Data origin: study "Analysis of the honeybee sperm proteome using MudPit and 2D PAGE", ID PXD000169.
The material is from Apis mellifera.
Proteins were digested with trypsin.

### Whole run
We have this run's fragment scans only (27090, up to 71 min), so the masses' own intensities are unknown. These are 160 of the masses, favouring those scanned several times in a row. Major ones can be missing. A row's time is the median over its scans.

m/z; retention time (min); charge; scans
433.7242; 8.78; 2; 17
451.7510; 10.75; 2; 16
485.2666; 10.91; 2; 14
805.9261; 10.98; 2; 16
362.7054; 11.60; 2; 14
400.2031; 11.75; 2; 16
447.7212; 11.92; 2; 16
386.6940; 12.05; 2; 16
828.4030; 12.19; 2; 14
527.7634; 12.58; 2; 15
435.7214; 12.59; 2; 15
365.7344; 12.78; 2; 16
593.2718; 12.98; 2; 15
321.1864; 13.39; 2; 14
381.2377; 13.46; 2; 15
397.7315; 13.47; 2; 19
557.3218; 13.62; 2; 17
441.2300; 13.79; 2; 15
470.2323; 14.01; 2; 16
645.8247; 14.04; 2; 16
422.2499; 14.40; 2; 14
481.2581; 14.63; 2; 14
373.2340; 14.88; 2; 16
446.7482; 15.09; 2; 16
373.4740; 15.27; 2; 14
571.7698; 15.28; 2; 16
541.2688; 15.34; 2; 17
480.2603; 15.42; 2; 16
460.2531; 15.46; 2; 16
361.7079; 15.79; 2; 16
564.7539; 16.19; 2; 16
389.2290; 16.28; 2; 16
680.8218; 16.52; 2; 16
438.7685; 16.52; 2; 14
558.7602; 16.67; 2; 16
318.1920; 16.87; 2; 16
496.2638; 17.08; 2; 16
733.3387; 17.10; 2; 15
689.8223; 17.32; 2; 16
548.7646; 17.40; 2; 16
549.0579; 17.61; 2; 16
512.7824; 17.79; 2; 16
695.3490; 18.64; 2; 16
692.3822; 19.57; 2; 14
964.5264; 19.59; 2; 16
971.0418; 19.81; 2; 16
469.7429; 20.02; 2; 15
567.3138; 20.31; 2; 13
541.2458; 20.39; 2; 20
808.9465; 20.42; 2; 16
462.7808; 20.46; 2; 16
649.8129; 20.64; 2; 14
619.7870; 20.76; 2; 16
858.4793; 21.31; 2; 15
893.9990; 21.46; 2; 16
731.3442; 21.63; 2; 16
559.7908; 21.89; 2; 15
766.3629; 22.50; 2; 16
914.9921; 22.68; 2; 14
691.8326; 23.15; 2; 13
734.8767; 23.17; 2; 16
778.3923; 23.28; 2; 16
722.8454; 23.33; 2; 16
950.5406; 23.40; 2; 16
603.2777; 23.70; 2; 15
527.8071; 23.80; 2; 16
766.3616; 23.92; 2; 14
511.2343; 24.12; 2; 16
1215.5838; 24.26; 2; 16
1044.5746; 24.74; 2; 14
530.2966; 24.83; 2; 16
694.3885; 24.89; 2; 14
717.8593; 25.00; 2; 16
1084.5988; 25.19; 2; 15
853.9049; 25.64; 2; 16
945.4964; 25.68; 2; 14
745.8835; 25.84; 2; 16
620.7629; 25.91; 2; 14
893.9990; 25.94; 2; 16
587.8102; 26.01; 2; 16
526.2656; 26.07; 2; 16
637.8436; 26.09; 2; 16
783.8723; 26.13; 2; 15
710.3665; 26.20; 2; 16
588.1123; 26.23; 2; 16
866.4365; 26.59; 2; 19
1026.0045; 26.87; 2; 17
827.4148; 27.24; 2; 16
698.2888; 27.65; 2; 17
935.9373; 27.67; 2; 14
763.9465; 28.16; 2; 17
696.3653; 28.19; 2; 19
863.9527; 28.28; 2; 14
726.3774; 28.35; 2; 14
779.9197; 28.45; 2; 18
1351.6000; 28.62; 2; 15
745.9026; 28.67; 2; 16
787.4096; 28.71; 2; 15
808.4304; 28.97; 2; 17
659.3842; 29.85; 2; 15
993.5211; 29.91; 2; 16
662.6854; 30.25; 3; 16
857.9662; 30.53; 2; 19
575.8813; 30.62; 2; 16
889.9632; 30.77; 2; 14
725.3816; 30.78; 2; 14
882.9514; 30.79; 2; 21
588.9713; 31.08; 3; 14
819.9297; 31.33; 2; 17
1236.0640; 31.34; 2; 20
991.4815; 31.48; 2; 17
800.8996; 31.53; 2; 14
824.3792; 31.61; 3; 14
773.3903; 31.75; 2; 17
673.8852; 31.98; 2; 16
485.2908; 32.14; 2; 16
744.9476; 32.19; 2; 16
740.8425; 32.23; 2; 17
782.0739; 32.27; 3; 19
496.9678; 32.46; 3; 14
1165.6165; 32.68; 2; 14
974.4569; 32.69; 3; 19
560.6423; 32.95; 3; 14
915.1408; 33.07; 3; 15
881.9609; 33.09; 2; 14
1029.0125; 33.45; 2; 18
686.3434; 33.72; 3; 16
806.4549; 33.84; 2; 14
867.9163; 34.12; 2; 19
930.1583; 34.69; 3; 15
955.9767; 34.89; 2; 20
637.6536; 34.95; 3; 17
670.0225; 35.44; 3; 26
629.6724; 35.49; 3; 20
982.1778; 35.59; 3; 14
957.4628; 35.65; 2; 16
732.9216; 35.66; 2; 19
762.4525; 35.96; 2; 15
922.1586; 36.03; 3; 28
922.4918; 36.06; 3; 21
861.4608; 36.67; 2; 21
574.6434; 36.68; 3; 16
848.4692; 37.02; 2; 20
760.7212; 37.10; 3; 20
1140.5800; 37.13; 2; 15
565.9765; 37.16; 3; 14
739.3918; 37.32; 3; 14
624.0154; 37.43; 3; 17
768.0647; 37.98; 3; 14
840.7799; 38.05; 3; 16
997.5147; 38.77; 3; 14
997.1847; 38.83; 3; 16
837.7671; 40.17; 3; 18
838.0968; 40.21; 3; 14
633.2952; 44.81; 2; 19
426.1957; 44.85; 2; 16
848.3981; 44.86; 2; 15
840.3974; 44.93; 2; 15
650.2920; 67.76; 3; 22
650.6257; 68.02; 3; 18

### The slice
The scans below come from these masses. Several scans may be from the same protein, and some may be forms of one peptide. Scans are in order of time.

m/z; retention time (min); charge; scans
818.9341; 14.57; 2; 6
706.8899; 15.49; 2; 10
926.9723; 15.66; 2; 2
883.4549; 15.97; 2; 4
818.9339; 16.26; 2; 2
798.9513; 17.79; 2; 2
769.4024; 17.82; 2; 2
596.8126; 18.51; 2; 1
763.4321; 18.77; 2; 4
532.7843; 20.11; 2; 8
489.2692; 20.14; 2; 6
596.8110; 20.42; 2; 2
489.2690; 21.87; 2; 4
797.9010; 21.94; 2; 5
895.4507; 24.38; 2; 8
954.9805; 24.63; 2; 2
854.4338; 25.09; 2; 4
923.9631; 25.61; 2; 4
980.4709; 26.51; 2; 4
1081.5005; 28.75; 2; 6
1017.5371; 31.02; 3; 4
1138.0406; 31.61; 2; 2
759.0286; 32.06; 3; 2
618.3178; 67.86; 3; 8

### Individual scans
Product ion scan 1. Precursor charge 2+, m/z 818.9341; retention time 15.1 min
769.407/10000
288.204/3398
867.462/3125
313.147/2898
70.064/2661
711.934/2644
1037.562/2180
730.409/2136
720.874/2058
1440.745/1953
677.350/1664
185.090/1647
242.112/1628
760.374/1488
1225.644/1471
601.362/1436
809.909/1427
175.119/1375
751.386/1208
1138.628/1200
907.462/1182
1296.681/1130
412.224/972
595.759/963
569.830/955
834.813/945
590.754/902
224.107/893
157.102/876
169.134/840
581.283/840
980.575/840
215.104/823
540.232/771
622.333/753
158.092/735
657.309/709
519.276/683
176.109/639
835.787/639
Proposed peptides:
* VPSGASTGIHEALELR [0.99]
From: Enolase (LOC552678, A0A7M7SRI2)
Peak assignments:
mz,ion
70.064,P immonium
158.092,y1-NH3
169.134,a2
175.119,y1
185.090,internal PS
224.107,internal PSG-H2O
242.112,internal PSG
288.204,y2
313.147,internal PSGA
412.224,b5
519.276,y9^2+
569.830,y10^2+
601.362,y5
657.309,b8
677.350,y13^2+
720.874,y14^2+
730.409,y6
760.374,y15-H2O^2+
769.407,y15^2+
809.909,parent-H2O^2+
867.462,y7
907.462,b10
980.575,y8
1037.562,y9
1138.628,y10
1225.644,y11
1296.681,y12
1440.745,y14

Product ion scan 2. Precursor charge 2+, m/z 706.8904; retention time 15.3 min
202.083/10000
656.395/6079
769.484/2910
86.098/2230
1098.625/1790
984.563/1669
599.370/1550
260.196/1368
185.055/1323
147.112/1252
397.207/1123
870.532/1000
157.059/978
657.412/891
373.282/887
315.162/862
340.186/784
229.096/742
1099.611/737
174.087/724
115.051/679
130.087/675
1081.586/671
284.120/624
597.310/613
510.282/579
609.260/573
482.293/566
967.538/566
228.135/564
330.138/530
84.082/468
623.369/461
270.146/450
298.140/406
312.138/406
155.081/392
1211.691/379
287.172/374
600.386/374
Proposed peptides:
* SNINNTIGPELIK [0.99]
From: Enolase (LOC552678, A0A7M7SRI2)
Peak assignments:
mz,ion
84.082,K-NH3 immonium
86.098,L/I immonium
130.087,y1-NH3
147.112,y1
155.081,internal GP
174.087,a2
185.055,b2-NH3
202.083,b2
228.135,internal NI
229.096,internal NN
260.196,y2
284.120,internal GPE
287.172,a3
298.140,b3-NH3
315.162,b3
330.138,internal NNT
340.186,internal PEL
373.282,y3
397.207,internal IGPE
599.370,y5
656.395,y6
769.484,y7
870.532,y8
967.538,y9-NH3
984.563,y9
1081.586,y10-NH3
1098.625,y10
1099.611,y10 13C
1211.691,y11

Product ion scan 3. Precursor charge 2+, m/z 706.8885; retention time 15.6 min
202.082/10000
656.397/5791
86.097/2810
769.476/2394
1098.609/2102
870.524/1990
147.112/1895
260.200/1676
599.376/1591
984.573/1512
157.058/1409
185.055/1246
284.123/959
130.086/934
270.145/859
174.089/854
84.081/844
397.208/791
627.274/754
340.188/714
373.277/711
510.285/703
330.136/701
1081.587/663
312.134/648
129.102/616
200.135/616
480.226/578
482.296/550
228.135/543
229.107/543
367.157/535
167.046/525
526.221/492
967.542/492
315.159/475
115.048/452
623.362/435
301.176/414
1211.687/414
Same precursor as scan 2 and at about the same time. Recurring here: scan 2's y3, y5, y6, y7, y8, y9, y10 and y11.
Proposed peptides:
* SNINNTIGPELIK [0.99]
From: Enolase (LOC552678, A0A7M7SRI2)
Peak assignments:
mz,ion
84.081,K-NH3 immonium
86.097,L/I immonium
129.102,y1-H2O
130.086,y1-NH3
147.112,y1
174.089,a2
185.055,b2-NH3
200.135,internal NI-CO
202.082,b2
228.135,internal NI
260.200,y2
284.123,internal GPE
312.134,internal NNT-H2O
315.159,b3
330.136,internal NNT
340.188,internal PEL
373.277,y3
397.208,internal IGPE
526.221,b5-NH3
599.376,y5
627.274,b6-NH3
656.397,y6
769.476,y7
870.524,y8
967.542,y9-NH3
984.573,y9
1081.587,y10-NH3
1098.609,y10
1211.687,y11

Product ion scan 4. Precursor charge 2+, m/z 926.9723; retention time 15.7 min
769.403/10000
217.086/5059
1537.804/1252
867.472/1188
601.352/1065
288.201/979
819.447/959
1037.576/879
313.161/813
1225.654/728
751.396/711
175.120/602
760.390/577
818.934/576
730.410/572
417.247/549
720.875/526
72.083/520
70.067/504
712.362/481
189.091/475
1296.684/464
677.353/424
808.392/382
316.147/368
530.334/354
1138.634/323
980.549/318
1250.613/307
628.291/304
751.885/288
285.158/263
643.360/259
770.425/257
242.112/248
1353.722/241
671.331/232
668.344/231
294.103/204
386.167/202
Compared with scan 1, this peptide measures about 216.08 Da heavier. Shared peaks include that scan's y7, y9, y10, y11, y12, y13^2+, y14^2+ and y15^2+. Shifted by that mass: scan 1's b5 to 628.291 (b7 here).
Proposed peptides:
* SEVPSGASTGIHEALELR [0.99]
From: Enolase (LOC552678, A0A7M7SRI2)
Peak assignments:
mz,ion
70.067,P immonium
72.083,V immonium
175.120,y1
189.091,a2
217.086,b2
242.112,internal PSG
288.201,y2
316.147,b3
417.247,y3
530.334,y4
601.352,y5
628.291,b7
668.344,y13-H2O^2+
677.353,y13^2+
712.362,y14-NH3^2+
720.875,y14^2+
730.410,y6
760.390,y15-H2O^2+
769.403,y15^2+
818.934,y16^2+
819.447,y16^2+ 13C
867.472,y7
980.549,y8
1037.576,y9
1138.634,y10
1225.654,y11
1296.684,y12
1353.722,y13
1537.804,y15

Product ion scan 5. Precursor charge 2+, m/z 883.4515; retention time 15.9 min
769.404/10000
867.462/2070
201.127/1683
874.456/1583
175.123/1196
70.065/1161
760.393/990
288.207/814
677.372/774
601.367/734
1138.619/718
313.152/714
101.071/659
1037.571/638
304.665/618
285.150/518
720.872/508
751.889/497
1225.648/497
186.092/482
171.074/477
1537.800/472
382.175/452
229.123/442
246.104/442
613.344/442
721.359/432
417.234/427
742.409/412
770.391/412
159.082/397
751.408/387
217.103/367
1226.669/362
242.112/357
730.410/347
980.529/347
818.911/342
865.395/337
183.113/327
Relative to scan 4, the neutral mass is about 87.04 Da lighter. The peaks in common include that scan's y7, y8, y9, y10, y11, y14^2+, y15 and y15^2+.
Proposed peptides:
* EVPSGASTGIHEALELR [0.99]
From: Enolase (LOC552678, A0A7M7SRI2)
Peak assignments:
mz,ion
70.065,P immonium
175.123,y1
201.127,a2
229.123,b2
242.112,internal PSG
246.104,internal STG
288.207,y2
313.152,internal PSGA
417.234,y3
601.367,y5
613.344,y11^2+
677.372,y13^2+
720.872,y14^2+
730.410,y6
760.393,y15-H2O^2+
769.404,y15^2+
818.911,y16^2+
867.462,y7
874.456,parent-H2O^2+
980.529,y8
1037.571,y9
1138.619,y10
1225.648,y11
1226.669,y11 13C
1537.800,y15

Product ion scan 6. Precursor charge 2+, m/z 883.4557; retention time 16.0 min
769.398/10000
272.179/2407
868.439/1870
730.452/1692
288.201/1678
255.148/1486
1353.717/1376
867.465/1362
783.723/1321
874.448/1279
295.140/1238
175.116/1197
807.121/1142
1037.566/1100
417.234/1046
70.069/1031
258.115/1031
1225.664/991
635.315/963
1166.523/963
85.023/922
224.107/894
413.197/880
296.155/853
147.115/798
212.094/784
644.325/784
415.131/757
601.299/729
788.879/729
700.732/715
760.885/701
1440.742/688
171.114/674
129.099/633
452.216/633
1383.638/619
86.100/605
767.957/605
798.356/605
Same precursor as scan 5 and at about the same time. The peaks in common include that scan's y2, y3, y7, y9, y11 and y15^2+.
Proposed peptides:
* EVPSGASTGIHEALELR [0.99]
From: Enolase (LOC552678, A0A7M7SRI2)
Peak assignments:
mz,ion
171.114,internal GI
175.116,y1
288.201,y2
413.197,b4
417.234,y3
452.216,b5-H2O
760.885,y15-NH3^2+
769.398,y15^2+
867.465,y7
874.448,parent-H2O^2+
1037.566,y9
1225.664,y11
1353.717,y13
1440.742,y14

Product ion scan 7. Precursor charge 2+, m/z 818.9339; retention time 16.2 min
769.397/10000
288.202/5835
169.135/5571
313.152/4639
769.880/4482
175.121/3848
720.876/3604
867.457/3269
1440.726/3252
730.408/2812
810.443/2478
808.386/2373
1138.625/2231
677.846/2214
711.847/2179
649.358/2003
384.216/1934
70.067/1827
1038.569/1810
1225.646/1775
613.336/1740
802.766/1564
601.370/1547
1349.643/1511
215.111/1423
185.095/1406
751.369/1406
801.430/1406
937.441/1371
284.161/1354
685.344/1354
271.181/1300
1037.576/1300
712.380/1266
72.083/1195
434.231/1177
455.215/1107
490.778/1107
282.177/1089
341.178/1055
Same precursor as scan 1. The peaks in common include that scan's y6, y7, y9, y10, y11, y14, y14^2+ and y15^2+.
Proposed peptides:
* VPSGASTGIHEALELR [0.99]
From: Enolase (LOC552678, A0A7M7SRI2)
Peak assignments:
mz,ion
70.067,P immonium
72.083,V immonium
169.135,a2
175.121,y1
185.095,internal PS
271.181,y2-NH3
284.161,b3
288.202,y2
313.152,internal PSGA
341.178,b4
490.778,y8^2+
601.370,y5
613.336,y11^2+
712.380,y6-H2O
720.876,y14^2+
730.408,y6
769.397,y15^2+
810.443,parent-NH3^2+
867.457,y7
1037.576,y9
1138.625,y10
1225.646,y11
1349.643,b14
1440.726,y14

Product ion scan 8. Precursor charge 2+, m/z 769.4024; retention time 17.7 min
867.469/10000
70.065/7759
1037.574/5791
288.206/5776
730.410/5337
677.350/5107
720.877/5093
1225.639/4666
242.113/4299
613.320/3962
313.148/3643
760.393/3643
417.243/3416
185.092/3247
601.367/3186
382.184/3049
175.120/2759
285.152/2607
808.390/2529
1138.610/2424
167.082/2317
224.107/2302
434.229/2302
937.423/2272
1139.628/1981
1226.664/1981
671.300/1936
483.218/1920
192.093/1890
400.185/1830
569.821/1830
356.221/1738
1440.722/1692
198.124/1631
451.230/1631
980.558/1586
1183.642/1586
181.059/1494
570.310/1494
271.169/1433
Compared with scan 7, this peptide measures about 99.06 Da lighter. The peaks in common include scan 7's y6, y7, y9, y10, y11, y11^2+, y14 and y14^2+. Shifted by that mass: that scan's b3 to 185.092 (b2 here), b4 to 242.113 (b3 here).
Proposed peptides:
* PSGASTGIHEALELR [0.99]
From: Enolase (LOC552678, A0A7M7SRI2)
Peak assignments:
mz,ion
70.065,P immonium
167.082,b2-H2O
175.120,y1
185.092,b2
224.107,b3-H2O
242.113,b3
271.169,y2-NH3
285.152,a4
288.206,y2
313.148,b4
356.221,internal LEL
382.184,b5-H2O
400.185,b5
417.243,y3
434.229,y7^2+
451.230,internal IHEA
483.218,b6-H2O
569.821,y10^2+
601.367,y5
613.320,y11^2+
677.350,y13^2+
720.877,y14^2+
730.410,y6
760.393,parent-H2O^2+
808.390,b9
867.469,y7
937.423,b10
980.558,y8
1037.574,y9
1138.610,y10
1139.628,y10 13C
1225.639,y11
1440.722,y14

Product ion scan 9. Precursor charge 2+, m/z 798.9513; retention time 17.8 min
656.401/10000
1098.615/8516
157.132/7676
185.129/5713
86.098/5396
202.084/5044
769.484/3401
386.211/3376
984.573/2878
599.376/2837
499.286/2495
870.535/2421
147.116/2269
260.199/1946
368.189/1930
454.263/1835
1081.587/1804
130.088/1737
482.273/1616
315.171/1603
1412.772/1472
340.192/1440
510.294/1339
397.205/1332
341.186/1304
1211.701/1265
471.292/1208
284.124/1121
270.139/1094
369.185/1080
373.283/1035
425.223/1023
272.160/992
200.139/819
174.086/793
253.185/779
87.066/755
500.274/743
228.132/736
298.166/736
Compared with scan 2, the neutral mass is about 184.12 Da heavier. Shared peaks include scan 2's y3, y5, y6, y7, y8, y9, y10 and y11. Moved by the same mass: that scan's b2 to 386.211 (b4 here), b3 to 499.286 (b5 here).
Proposed peptides:
* AISNINNTIGPELIK [0.99]
From: Enolase (LOC552678, A0A7M7SRI2)
Peak assignments:
mz,ion
86.098,L/I immonium
130.088,y1-NH3
147.116,y1
157.132,a2
174.086,internal SN-CO
185.129,b2
200.139,internal NI-CO
202.084,internal SN
228.132,internal NI
260.199,y2
272.160,b3
284.124,internal GPE
315.171,internal ISN
340.192,internal PEL
368.189,b4-H2O
369.185,b4-NH3
373.283,y3
386.211,b4
397.205,internal IGPE
471.292,a5
499.286,b5
599.376,y5
656.401,y6
769.484,y7
870.535,y8
984.573,y9
1081.587,y10-NH3
1098.615,y10
1211.701,y11
1412.772,y13

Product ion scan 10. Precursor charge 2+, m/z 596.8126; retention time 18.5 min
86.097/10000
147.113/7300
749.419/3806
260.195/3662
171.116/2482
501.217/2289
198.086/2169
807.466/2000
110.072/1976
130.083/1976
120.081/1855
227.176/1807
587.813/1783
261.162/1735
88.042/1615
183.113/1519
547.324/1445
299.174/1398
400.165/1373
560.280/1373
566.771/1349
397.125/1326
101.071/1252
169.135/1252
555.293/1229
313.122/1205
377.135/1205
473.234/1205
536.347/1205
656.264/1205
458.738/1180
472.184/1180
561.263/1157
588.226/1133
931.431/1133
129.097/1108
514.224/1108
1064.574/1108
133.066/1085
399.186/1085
Proposed peptides:
* QSDIDNFLLK [0.90]
From: Enolase (LOC552678, A0A7M7SRI2)
Peak assignments:
mz,ion
86.097,L/I immonium
88.042,D immonium
101.071,a1
120.081,F immonium
130.083,y1-NH3
147.113,y1
198.086,b2-H2O
227.176,internal LL
260.195,y2
261.162,internal FL
313.122,b3-H2O
587.813,parent-H2O^2+
656.264,b6-NH3
749.419,y6
1064.574,y9

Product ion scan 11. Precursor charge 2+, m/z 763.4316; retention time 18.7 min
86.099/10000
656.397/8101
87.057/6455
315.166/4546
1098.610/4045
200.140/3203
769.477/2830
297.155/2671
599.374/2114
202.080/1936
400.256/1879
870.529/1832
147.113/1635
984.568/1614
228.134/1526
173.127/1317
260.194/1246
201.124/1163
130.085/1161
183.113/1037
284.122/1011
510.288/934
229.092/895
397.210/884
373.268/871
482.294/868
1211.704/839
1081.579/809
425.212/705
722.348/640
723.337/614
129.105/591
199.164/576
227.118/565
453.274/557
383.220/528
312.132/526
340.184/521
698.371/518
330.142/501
Compared with scan 9, the neutral mass is about 71.04 Da lighter. The peaks in common include that scan's y2, y5, y6, y7, y8, y9, y10 and y11. Moved by the same mass: scan 9's b3 to 201.124 (b2 here), b4 to 315.166 (b3 here).
Proposed peptides:
* ISNINNTIGPELIK [0.99]
From: Enolase (LOC552678, A0A7M7SRI2)
Peak assignments:
mz,ion
86.099,L/I immonium
87.057,N immonium
129.105,y1-H2O
130.085,y1-NH3
147.113,y1
173.127,a2
183.113,b2-H2O
200.140,internal NI-CO
201.124,b2
202.080,internal SN
228.134,internal NI
229.092,internal NN
260.194,y2
284.122,internal GPE
297.155,b3-H2O
312.132,internal NNT-H2O
315.166,b3
330.142,internal NNT
340.184,internal PEL
397.210,internal IGPE
453.274,internal PELI
599.374,y5
656.397,y6
698.371,y13-NH3^2+
769.477,y7
870.529,y8
984.568,y9
1081.579,y10-NH3
1098.610,y10
1211.704,y11

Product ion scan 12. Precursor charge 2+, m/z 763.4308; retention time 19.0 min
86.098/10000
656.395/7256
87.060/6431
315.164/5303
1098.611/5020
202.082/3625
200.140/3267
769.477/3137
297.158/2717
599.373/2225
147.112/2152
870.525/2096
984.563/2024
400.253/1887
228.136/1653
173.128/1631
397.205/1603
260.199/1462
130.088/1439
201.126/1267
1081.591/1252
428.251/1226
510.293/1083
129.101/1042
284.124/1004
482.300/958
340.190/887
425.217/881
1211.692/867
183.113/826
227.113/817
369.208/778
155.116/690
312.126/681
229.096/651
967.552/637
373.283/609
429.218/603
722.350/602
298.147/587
The same precursor as scan 11 and at about the same time. The peaks in common include scan 11's y2, y5, y6, y7, y8, y9, y10 and y11.
Proposed peptides:
* ISNINNTIGPELIK [0.99]
From: Enolase (LOC552678, A0A7M7SRI2)
Peak assignments:
mz,ion
86.098,L/I immonium
129.101,y1-H2O
130.088,y1-NH3
147.112,y1
173.128,a2
183.113,b2-H2O
200.140,internal NI-CO
202.082,internal SN
228.136,internal NI
229.096,internal NN
260.199,y2
284.124,internal GPE
297.158,b3-H2O
315.164,b3
340.190,internal PEL
369.208,internal TIGP
373.283,y3
397.205,internal IGPE
400.253,a4
428.251,b4
599.373,y5
656.395,y6
769.477,y7
870.525,y8
967.552,y9-NH3
984.563,y9
1081.591,y10-NH3
1098.611,y10
1211.692,y11

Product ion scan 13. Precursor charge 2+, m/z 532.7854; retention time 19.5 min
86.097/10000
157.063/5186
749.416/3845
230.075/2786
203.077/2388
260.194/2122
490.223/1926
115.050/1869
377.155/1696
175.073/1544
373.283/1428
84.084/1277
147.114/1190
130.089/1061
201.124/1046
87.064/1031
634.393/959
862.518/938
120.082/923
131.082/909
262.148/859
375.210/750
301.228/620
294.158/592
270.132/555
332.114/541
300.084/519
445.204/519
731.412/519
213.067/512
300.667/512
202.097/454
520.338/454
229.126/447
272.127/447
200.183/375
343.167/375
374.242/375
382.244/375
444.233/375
Compared with scan 10, the neutral mass is about 128.05 Da lighter. The peaks in common include scan 10's y1, y2 and y6.
Proposed peptides:
* SDIDNFLLK [0.99]
From: Enolase (LOC552678, A0A7M7SRI2)
Peak assignments:
mz,ion
86.097,L/I immonium
120.082,F immonium
130.089,y1-NH3
147.114,y1
175.073,a2
230.075,internal DN
260.194,y2
373.283,y3
374.242,internal FLL
375.210,y6^2+
490.223,internal IDNF
520.338,y4
634.393,y5
731.412,y6-H2O
749.416,y6
862.518,y7

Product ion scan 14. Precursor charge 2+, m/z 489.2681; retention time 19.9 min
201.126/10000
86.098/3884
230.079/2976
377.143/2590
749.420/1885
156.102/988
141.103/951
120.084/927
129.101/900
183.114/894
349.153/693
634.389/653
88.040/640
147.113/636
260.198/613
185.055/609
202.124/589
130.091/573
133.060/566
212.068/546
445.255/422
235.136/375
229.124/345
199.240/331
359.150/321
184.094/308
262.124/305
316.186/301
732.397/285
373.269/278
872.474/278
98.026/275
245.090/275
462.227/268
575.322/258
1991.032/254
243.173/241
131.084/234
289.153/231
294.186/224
Against scan 13, this peptide measures about 87.03 Da lighter. Recurring here: scan 13's y1, y2, y5 and y6.
Proposed peptides:
* DIDNFLLK [0.99]
From: Enolase (LOC552678, A0A7M7SRI2)
Peak assignments:
mz,ion
86.098,L/I immonium
88.040,a1
120.084,F immonium
129.101,y1-H2O
130.091,y1-NH3
147.113,y1
201.126,a2
229.124,b2
230.079,internal DN
243.173,y2-NH3
260.198,y2
262.124,internal NF
377.143,internal DNF
634.389,y5
732.397,y6-NH3
749.420,y6

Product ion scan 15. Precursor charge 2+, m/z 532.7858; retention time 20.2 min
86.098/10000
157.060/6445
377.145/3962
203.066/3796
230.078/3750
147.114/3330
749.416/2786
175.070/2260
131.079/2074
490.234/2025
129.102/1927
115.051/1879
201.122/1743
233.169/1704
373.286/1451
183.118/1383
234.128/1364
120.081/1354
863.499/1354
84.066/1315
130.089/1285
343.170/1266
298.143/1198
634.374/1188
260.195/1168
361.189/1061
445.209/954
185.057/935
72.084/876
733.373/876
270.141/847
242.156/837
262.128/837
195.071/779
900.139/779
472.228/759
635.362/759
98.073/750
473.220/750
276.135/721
Same precursor as scan 13. Shared peaks include that scan's y1, y2, y3 and y6.
Proposed peptides:
* SDIDNFLLK [0.99]
From: Enolase (LOC552678, A0A7M7SRI2)
Peak assignments:
mz,ion
86.098,L/I immonium
120.081,F immonium
129.102,y1-H2O
130.089,y1-NH3
147.114,y1
175.070,a2
185.057,b2-H2O
203.066,b2
230.078,internal DN
260.195,y2
298.143,b3-H2O
373.286,y3
377.145,internal DNF
490.234,internal IDNF
634.374,y5
749.416,y6

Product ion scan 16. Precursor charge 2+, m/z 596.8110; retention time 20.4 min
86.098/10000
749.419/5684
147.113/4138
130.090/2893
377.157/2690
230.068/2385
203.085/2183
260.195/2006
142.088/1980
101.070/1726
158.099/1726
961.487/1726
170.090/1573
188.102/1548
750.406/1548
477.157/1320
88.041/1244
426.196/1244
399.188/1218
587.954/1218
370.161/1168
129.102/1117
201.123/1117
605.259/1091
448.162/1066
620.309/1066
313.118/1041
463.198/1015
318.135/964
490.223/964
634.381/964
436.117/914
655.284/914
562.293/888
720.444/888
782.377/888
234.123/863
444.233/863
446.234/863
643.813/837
The same precursor as scan 10, but 2 min later. Shared peaks include scan 10's y1, y2 and y6.
Proposed peptides:
* QSDIDNFLLK [0.90]
From: Enolase (LOC552678, A0A7M7SRI2)
Peak assignments:
mz,ion
86.098,L/I immonium
88.041,D immonium
101.070,a1
129.102,y1-H2O
130.090,y1-NH3
147.113,y1
188.102,a2
260.195,y2
313.118,b3-H2O
426.196,b4-H2O
490.223,internal IDNF
634.381,y5
655.284,b6-H2O
749.419,y6

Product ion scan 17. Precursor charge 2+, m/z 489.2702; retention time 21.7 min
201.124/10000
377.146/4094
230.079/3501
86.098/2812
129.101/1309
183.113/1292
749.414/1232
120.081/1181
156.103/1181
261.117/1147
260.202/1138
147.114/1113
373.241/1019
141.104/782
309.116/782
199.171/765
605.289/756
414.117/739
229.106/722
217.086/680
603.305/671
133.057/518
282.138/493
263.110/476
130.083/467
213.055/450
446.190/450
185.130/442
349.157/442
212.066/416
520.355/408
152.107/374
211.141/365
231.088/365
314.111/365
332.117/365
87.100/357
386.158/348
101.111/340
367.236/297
Same precursor as scan 14, but 2 min later. Recurring here: scan 14's y1, y2 and y6.
Proposed peptides:
* DIDNFLLK [0.85]
* none of these [0.15]
From: Enolase (LOC552678, A0A7M7SRI2)
Peak assignments:
mz,ion
86.098,L/I immonium
87.100,L/I immonium 13C
120.081,F immonium
129.101,y1-H2O
130.083,y1-NH3
147.114,y1
201.124,a2
230.079,internal DN
260.202,y2
377.146,internal DNF
520.355,y4
749.414,y6

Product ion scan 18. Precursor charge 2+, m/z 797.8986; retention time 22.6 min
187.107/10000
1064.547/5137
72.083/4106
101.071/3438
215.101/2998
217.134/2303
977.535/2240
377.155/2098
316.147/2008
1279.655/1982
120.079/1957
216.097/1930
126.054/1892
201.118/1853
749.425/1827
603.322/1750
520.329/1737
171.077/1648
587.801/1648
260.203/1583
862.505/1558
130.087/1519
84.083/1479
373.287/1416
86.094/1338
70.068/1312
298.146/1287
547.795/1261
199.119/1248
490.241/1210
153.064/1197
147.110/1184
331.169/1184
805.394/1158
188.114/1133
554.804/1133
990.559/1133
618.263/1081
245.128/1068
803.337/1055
Compared with scan 15, the neutral mass is about 530.23 Da heavier. Recurring here: that scan's y1, y2, y3 and y6.
Proposed peptides:
* DVTSQSDIDNFLLK [0.99]
From: Enolase (LOC552678, A0A7M7SRI2)
Peak assignments:
mz,ion
72.083,V immonium
84.083,K-NH3 immonium
86.094,L/I immonium
101.071,Q immonium
120.079,F immonium
130.087,y1-NH3
147.110,y1
187.107,a2
188.114,a2 13C
215.101,b2
216.097,internal SQ
260.203,y2
298.146,b3-H2O
316.147,b3
373.287,y3
520.329,y4
587.801,y10-H2O^2+
618.263,b6
749.425,y6
862.505,y7
977.535,y8
1064.547,y9
1279.655,y11

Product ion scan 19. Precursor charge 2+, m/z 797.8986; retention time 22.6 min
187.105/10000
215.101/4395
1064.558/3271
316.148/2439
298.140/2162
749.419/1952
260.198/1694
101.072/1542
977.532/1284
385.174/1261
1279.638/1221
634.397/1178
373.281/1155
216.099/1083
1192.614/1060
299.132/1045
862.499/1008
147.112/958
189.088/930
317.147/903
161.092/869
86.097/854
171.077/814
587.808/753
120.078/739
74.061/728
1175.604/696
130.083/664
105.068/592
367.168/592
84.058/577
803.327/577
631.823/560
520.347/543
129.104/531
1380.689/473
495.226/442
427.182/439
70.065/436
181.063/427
The same precursor as scan 18 and at about the same time. Shared peaks include scan 18's y1, y2, y3, y6, y7, y8, y9 and y11.
Proposed peptides:
* DVTSQSDIDNFLLK [0.99]
From: Enolase (LOC552678, A0A7M7SRI2)
Peak assignments:
mz,ion
74.061,T immonium
86.097,L/I immonium
101.072,Q immonium
129.104,y1-H2O
130.083,y1-NH3
147.112,y1
161.092,internal TS-CO
171.077,internal TS-H2O
187.105,a2
189.088,internal TS
215.101,b2
216.099,internal SQ
260.198,y2
298.140,b3-H2O
299.132,internal TSQ-H2O
316.148,b3
317.147,internal TSQ
373.281,y3
385.174,b4-H2O
520.347,y4
587.808,y10-H2O^2+
631.823,y11-NH3^2+
634.397,y5
749.419,y6
862.499,y7
977.532,y8
1064.558,y9
1175.604,y10-NH3
1192.614,y10
1279.638,y11
1380.689,y12

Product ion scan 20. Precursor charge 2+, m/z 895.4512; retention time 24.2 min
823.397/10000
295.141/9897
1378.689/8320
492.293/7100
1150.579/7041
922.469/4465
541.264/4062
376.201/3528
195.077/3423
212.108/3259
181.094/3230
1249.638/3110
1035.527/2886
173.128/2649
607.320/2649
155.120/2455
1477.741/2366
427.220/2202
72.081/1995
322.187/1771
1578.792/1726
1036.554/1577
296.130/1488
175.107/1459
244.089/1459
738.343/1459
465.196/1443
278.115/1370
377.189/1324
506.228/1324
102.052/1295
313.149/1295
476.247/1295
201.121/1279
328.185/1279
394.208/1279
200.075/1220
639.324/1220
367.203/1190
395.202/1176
Proposed peptides:
* NPTVEVDLVTDDGLFR [0.99]
From: Enolase (LOC552678, A0A7M7SRI2)
Peak assignments:
mz,ion
72.081,V immonium
102.052,E immonium
173.128,internal TV-CO
195.077,b2-NH3
201.121,internal TV
212.108,b2
295.141,b3-H2O
296.130,b3-NH3
313.149,b3
322.187,y2
328.185,internal VEV
394.208,b4-H2O
395.202,b4-NH3
427.220,internal PTVE
492.293,y4
541.264,b5
607.320,y5
738.343,b7-NH3
823.397,y7
922.469,y8
1035.527,y9
1150.579,y10
1249.638,y11
1378.689,y12
1477.741,y13
1578.792,y14

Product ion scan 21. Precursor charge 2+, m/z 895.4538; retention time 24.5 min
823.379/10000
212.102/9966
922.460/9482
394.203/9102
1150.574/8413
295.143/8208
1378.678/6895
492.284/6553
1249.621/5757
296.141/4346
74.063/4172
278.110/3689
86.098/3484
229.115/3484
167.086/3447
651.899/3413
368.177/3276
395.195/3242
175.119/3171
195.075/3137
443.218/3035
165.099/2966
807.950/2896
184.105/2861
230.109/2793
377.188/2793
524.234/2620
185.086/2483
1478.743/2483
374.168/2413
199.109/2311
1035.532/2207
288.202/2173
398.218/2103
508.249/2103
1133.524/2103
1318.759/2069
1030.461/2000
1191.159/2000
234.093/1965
Same precursor as scan 20 and at about the same time. Shared peaks include scan 20's b2, y4, y7, y8, y9, y10, y11 and y12.
Proposed peptides:
* NPTVEVDLVTDDGLFR [0.99]
From: Enolase (LOC552678, A0A7M7SRI2)
Peak assignments:
mz,ion
86.098,L/I immonium
175.119,y1
184.105,a2
195.075,b2-NH3
199.109,internal PT
212.102,b2
229.115,internal VE
295.143,b3-H2O
394.203,b4-H2O
395.195,b4-NH3
443.218,internal VEVD
492.284,y4
524.234,b5-NH3
823.379,y7
922.460,y8
1035.532,y9
1133.524,y10-NH3
1150.574,y10
1249.621,y11
1378.678,y12

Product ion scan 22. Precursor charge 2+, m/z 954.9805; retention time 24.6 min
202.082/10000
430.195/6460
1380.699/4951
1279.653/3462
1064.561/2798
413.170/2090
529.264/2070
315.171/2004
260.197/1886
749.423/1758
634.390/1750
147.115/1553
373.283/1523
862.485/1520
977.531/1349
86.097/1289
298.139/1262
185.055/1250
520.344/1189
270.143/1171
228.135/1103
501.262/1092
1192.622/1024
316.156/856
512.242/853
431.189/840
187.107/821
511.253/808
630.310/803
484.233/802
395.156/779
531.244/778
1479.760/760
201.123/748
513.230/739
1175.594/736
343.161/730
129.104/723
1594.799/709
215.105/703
Compared with scan 18, the neutral mass is about 314.16 Da heavier. Recurring here: that scan's y1, y2, y3, y6, y8, y9 and y11. Shifted by that mass: scan 18's b2 to 529.264 (b5 here), b3 to 630.310 (b6 here).
Proposed peptides:
* SNLDVTSQSDIDNFLLK [0.99]
From: Enolase (LOC552678, A0A7M7SRI2)
Peak assignments:
mz,ion
86.097,L/I immonium
129.104,y1-H2O
147.115,y1
185.055,b2-NH3
187.107,internal DV-CO
201.123,internal VT
202.082,b2
215.105,internal DV
228.135,internal NL
260.197,y2
298.139,b3-NH3
315.171,b3
316.156,internal DVT
343.161,internal NLD
373.283,y3
413.170,b4-NH3
430.195,b4
501.262,a5
511.253,b5-H2O
512.242,b5-NH3
520.344,y4
529.264,b5
630.310,b6
634.390,y5
749.423,y6
977.531,y8
1064.561,y9
1175.594,y10-NH3
1192.622,y10
1279.653,y11
1380.699,y12
1479.760,y13
1594.799,y14

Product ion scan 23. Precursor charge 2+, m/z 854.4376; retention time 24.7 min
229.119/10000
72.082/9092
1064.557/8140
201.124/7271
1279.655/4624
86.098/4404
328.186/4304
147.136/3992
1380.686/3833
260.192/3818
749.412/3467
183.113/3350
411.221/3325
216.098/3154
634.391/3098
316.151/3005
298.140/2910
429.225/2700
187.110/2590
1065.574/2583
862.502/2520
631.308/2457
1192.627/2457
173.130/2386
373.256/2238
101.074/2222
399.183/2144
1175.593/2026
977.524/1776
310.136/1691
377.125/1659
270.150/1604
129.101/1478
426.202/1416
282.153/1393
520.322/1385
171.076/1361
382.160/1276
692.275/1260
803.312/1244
Against scan 18, this peptide measures about 113.08 Da heavier. The peaks in common include scan 18's y6, y7, y8, y9 and y11. Moved by the same mass: that scan's b2 to 328.186 (b3 here), b3 to 429.225 (b4 here), y1 to 260.192 (y2 here).
Proposed peptides:
* LDVTSQSDIDNFLLK [0.99]
From: Enolase (LOC552678, A0A7M7SRI2)
Peak assignments:
mz,ion
72.082,V immonium
86.098,L/I immonium
129.101,y1-H2O
201.124,a2
216.098,internal SQ
229.119,b2
260.192,y2
298.140,internal DVT-H2O
316.151,internal DVT
328.186,b3
411.221,b4-H2O
429.225,b4
631.308,y11-H2O^2+
634.391,y5
749.412,y6
862.502,y7
977.524,y8
1064.557,y9
1065.574,y9 13C
1175.593,y10-NH3
1192.627,y10
1279.655,y11
1380.686,y12

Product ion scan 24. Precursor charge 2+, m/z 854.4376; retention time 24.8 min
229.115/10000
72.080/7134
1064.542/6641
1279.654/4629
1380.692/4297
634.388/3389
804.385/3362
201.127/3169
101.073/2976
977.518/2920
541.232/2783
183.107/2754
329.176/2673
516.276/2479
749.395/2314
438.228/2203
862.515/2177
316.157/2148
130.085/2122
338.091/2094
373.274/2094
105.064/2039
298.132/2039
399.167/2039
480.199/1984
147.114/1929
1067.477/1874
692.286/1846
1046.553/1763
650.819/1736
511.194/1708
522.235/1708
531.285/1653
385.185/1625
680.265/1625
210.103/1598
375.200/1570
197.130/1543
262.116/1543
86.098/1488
The same precursor as scan 23 and at about the same time. Shared peaks include scan 23's b2, y5, y6, y7, y8, y9, y11 and y12.
Proposed peptides:
* LDVTSQSDIDNFLLK [0.99]
From: Enolase (LOC552678, A0A7M7SRI2)
Peak assignments:
mz,ion
72.080,V immonium
86.098,L/I immonium
101.073,Q immonium
130.085,y1-NH3
147.114,y1
201.127,a2
229.115,b2
262.116,internal NF
373.274,y3
375.200,internal NFL
516.276,b5
634.388,y5
749.395,y6
862.515,y7
977.518,y8
1046.553,y9-H2O
1064.542,y9
1279.654,y11
1380.692,y12

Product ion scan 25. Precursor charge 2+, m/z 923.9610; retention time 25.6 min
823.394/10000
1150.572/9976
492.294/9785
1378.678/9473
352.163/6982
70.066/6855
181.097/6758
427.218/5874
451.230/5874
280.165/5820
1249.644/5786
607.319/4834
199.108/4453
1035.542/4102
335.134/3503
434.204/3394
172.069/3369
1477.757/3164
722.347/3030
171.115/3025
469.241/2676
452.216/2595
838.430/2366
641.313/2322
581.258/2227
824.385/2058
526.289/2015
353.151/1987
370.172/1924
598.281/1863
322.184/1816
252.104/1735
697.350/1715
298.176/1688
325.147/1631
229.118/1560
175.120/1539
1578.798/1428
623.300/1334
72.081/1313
Compared with scan 21, the neutral mass is about 57.01 Da heavier. Recurring here: that scan's y1, y4, y7, y9, y10, y11 and y12.
Proposed peptides:
* GNPTVEVDLVTDDGLFR [0.99]
From: Enolase (LOC552678, A0A7M7SRI2)
Peak assignments:
mz,ion
70.066,P immonium
72.081,V immonium
171.115,internal GL
172.069,b2
175.120,y1
181.097,internal PT-H2O
199.108,internal PT
229.118,internal VE
280.165,internal PTV-H2O
298.176,internal PTV
322.184,y2
352.163,b4-H2O
370.172,b4
427.218,internal PTVE
451.230,b5-H2O
452.216,b5-NH3
469.241,b5
492.294,y4
526.289,internal PTVEV
581.258,b6-NH3
598.281,b6
607.319,y5
641.313,internal PTVEVD
697.350,b7
722.347,y6
823.394,y7
824.385,y7 13C
838.430,y15^2+
1035.542,y9
1150.572,y10
1249.644,y11
1378.678,y12
1477.757,y13
1578.798,y14

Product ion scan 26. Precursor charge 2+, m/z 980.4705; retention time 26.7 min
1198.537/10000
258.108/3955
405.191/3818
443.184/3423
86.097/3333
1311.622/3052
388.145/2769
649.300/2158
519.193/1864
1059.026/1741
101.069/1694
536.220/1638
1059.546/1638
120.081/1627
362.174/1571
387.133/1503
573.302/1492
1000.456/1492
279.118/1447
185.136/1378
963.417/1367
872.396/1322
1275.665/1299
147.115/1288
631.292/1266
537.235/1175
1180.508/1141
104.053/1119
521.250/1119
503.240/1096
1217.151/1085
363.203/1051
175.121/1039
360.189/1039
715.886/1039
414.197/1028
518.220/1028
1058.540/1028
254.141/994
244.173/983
Proposed peptides:
* QEFMILPTGASSFSDAMK [0.90]
From: Enolase (LOC552678, A0A7M7SRI2)
Peak assignments:
mz,ion
86.097,L/I immonium
101.069,a1
104.053,M immonium
120.081,F immonium
147.115,y1
258.108,b2
279.118,internal FM
388.145,b3-NH3
405.191,b3
414.197,internal PTGAS
518.220,b4-H2O
519.193,b4-NH3
521.250,internal EFMI
536.220,b4
631.292,b5-H2O
649.300,b5
872.396,y8
1000.456,y10
1180.508,y12-H2O
1198.537,y12
1311.622,y13

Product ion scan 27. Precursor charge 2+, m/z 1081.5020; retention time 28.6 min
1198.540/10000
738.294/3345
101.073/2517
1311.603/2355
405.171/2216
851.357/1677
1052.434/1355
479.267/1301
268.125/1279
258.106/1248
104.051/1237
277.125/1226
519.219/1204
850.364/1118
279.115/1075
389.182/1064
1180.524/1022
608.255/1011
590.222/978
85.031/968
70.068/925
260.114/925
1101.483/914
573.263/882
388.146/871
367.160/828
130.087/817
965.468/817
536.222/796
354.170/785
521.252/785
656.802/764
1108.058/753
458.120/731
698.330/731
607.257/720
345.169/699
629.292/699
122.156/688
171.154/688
Compared with scan 26, this peptide measures about 202.06 Da heavier. Shared peaks include scan 26's y12 and y13. Moved by the same mass: scan 26's b3 to 607.257 (b5 here), b4 to 738.294 (b6 here), b5 to 851.357 (b7 here).
Proposed peptides:
* AMQEFMILPTGASSFSDAMK [0.90]
From: Enolase (LOC552678, A0A7M7SRI2)
Peak assignments:
mz,ion
70.068,P immonium
101.073,Q immonium
104.051,M immonium
130.087,y1-NH3
258.106,internal QE
279.115,internal FM
405.171,internal QEF
536.222,internal MQEF
590.222,b5-NH3
607.257,b5
698.330,y6
738.294,b6
851.357,b7
1101.483,y11
1180.524,y12-H2O
1198.540,y12
1311.603,y13

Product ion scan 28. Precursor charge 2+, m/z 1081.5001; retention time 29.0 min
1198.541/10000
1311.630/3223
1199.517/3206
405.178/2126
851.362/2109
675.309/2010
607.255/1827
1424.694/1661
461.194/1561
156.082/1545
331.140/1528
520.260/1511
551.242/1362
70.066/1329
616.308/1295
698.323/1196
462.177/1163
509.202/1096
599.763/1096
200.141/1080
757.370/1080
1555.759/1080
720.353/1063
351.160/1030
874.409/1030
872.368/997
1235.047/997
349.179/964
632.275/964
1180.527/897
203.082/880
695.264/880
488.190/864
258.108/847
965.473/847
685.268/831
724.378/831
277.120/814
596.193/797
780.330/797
Same precursor as scan 27 and at about the same time. Shared peaks include that scan's b5, b7, y6, y12 and y13.
Proposed peptides:
* AMQEFMILPTGASSFSDAMK [0.99]
From: Enolase (LOC552678, A0A7M7SRI2)
Peak assignments:
mz,ion
70.066,P immonium
203.082,b2
258.108,internal QE
277.120,internal EF
331.140,b3
349.179,y3
405.178,internal QEF
551.242,y5
599.763,y12^2+
607.255,b5
698.323,y6
851.362,b7
872.368,y8
1180.527,y12-H2O
1198.541,y12
1311.630,y13
1424.694,y14
1555.759,y15

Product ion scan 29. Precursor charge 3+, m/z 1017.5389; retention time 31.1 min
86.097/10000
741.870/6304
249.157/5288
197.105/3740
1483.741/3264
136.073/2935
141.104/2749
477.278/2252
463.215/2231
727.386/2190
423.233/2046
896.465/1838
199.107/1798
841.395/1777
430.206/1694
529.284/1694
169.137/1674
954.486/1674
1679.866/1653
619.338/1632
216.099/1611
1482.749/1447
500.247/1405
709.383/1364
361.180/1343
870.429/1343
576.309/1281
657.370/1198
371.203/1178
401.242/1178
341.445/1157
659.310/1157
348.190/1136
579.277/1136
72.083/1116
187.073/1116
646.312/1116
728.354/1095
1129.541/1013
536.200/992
Proposed peptides:
* YIADLAGNTNIILPVPAFNVINGGSHAGNK [0.60]
* none of these [0.40]
From: Enolase (LOC552678, A0A7M7SRI2), if the peptide is right
Peak assignments:
mz,ion
72.083,V immonium
86.097,L/I immonium
136.073,Y immonium
187.073,internal AD
216.099,internal NT
249.157,a2
348.190,b3
371.203,y4-H2O
430.206,internal PAFN
463.215,b4
529.284,internal PAFNV
576.309,b5
741.870,y15^2+
841.395,y9
896.465,y18^2+
954.486,y10
1129.541,b11-NH3
1482.749,y15

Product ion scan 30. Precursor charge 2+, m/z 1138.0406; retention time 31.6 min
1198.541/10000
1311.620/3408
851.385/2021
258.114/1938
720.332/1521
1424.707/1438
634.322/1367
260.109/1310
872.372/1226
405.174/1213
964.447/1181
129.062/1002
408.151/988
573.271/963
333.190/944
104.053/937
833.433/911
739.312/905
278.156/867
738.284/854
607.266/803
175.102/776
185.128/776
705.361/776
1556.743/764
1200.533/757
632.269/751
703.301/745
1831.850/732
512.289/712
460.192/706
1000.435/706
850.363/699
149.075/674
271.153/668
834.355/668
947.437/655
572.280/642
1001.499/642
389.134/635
Against scan 27, this peptide measures about 113.08 Da heavier. Recurring here: that scan's y12 and y13. Shifted by that mass: that scan's b5 to 720.332 (b6 here), b6 to 851.385 (b7 here), b7 to 964.447 (b8 here).
Proposed peptides:
* LAMQEFMILPTGASSFSDAMK [0.99]
From: Enolase (LOC552678, A0A7M7SRI2)
Peak assignments:
mz,ion
104.053,M immonium
185.128,b2
260.109,internal MQ
278.156,y2
405.174,internal QEF
408.151,internal EFM
460.192,internal AMQE
573.271,b5
703.301,b6-NH3
720.332,b6
834.355,b7-NH3
851.385,b7
872.372,y8
947.437,b8-NH3
964.447,b8
1000.435,y10
1198.541,y12
1311.620,y13
1424.707,y14
1831.850,y17

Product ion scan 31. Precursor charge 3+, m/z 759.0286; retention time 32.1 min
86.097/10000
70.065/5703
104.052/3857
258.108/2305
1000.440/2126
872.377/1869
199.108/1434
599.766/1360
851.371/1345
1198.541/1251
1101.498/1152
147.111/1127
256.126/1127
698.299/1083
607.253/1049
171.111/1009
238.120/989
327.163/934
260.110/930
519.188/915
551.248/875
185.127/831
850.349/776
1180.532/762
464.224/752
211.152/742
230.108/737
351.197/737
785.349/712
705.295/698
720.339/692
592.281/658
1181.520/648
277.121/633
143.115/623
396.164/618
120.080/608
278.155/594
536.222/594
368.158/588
Same neutral mass as scan 30, at another charge and at about the same time. The peaks in common include that scan's b2, b6, b7, y2, y8, y10 and y12.
Proposed peptides:
* LAMQEFMILPTGASSFSDAMK [0.99]
From: Enolase (LOC552678, A0A7M7SRI2)
Peak assignments:
mz,ion
70.065,P immonium
86.097,L/I immonium
104.052,M immonium
120.080,F immonium
147.111,y1
171.111,internal PT-CO
185.127,b2
199.108,internal PT
238.120,internal PTG-H2O
256.126,internal PTG
258.108,internal QE
260.110,internal MQ
277.121,internal EF
278.155,y2
327.163,internal PTGA
464.224,y4
536.222,internal MQEF
551.248,y5
599.766,y12^2+
698.299,y6
720.339,b6
785.349,y7
851.371,b7
872.377,y8
1000.440,y10
1101.498,y11
1180.532,y12-H2O
1181.520,y12-NH3
1198.541,y12

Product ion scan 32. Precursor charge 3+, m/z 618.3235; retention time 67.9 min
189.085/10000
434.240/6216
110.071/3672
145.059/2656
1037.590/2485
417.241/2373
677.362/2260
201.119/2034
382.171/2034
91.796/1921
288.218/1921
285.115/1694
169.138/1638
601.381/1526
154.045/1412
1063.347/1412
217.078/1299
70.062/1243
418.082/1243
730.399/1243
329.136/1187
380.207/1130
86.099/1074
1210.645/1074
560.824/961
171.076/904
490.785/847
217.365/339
The same neutral mass as scan 4, in a different charge state, but 52 min later. The peaks in common include that scan's y3, y6, y9 and y13^2+.
Proposed peptides:
* SEVPSGASTGIHEALELR [0.90]
From: Enolase (LOC552678, A0A7M7SRI2)
Peak assignments:
mz,ion
86.099,L/I immonium
110.071,H immonium
145.059,internal SG
189.085,a2
217.078,b2
417.241,y3
434.240,y7^2+
490.785,y8^2+
560.824,y10-H2O^2+
601.381,y5
677.362,y13^2+
730.399,y6
1037.590,y9

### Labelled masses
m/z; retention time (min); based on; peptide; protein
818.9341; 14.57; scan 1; VPSGASTGIHEALELR; Enolase (A0A7M7SRI2)
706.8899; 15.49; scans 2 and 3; SNINNTIGPELIK; Enolase (A0A7M7SRI2)
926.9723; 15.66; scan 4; SEVPSGASTGIHEALELR; Enolase (A0A7M7SRI2)
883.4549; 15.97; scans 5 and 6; EVPSGASTGIHEALELR; Enolase (A0A7M7SRI2)
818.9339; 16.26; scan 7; VPSGASTGIHEALELR; Enolase (A0A7M7SRI2)
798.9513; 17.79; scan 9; AISNINNTIGPELIK; Enolase (A0A7M7SRI2)
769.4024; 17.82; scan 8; PSGASTGIHEALELR; Enolase (A0A7M7SRI2)
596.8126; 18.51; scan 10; QSDIDNFLLK; Enolase (A0A7M7SRI2)
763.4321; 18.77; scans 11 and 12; ISNINNTIGPELIK; Enolase (A0A7M7SRI2)
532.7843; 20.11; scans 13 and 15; SDIDNFLLK; Enolase (A0A7M7SRI2)
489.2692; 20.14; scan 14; DIDNFLLK; Enolase (A0A7M7SRI2)
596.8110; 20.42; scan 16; QSDIDNFLLK; Enolase (A0A7M7SRI2)
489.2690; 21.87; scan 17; DIDNFLLK; Enolase (A0A7M7SRI2)
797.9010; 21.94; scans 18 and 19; DVTSQSDIDNFLLK; Enolase (A0A7M7SRI2)
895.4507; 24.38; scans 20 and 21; NPTVEVDLVTDDGLFR; Enolase (A0A7M7SRI2)
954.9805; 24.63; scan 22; SNLDVTSQSDIDNFLLK; Enolase (A0A7M7SRI2)
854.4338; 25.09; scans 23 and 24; LDVTSQSDIDNFLLK; Enolase (A0A7M7SRI2)
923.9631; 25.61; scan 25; GNPTVEVDLVTDDGLFR; Enolase (A0A7M7SRI2)
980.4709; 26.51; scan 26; QEFMILPTGASSFSDAMK; Enolase (A0A7M7SRI2)
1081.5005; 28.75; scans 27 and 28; AMQEFMILPTGASSFSDAMK; Enolase (A0A7M7SRI2)
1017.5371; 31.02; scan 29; YIADLAGNTNIILPVPAFNVINGGSHAGNK (uncertain); Enolase (A0A7M7SRI2), if the peptide is right
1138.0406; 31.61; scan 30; LAMQEFMILPTGASSFSDAMK; Enolase (A0A7M7SRI2)
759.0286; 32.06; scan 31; LAMQEFMILPTGASSFSDAMK; Enolase (A0A7M7SRI2)
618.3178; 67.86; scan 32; SEVPSGASTGIHEALELR; Enolase (A0A7M7SRI2)

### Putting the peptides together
- Scans 1, 2, 3, 4, 5, 6, 7, 8, 9, 10, 11, 12, 13, 14, 15, 16, 17, 18, 19, 20, 21, 22, 23, 24, 25, 26, 27, 28, 30, 31 and 32: 18 peptides of Enolase (LOC552678, A0A7M7SRI2). These scans cover residues 17-51, 66-97 and 164-184 of its 435 residues. Scan 29 may belong here too.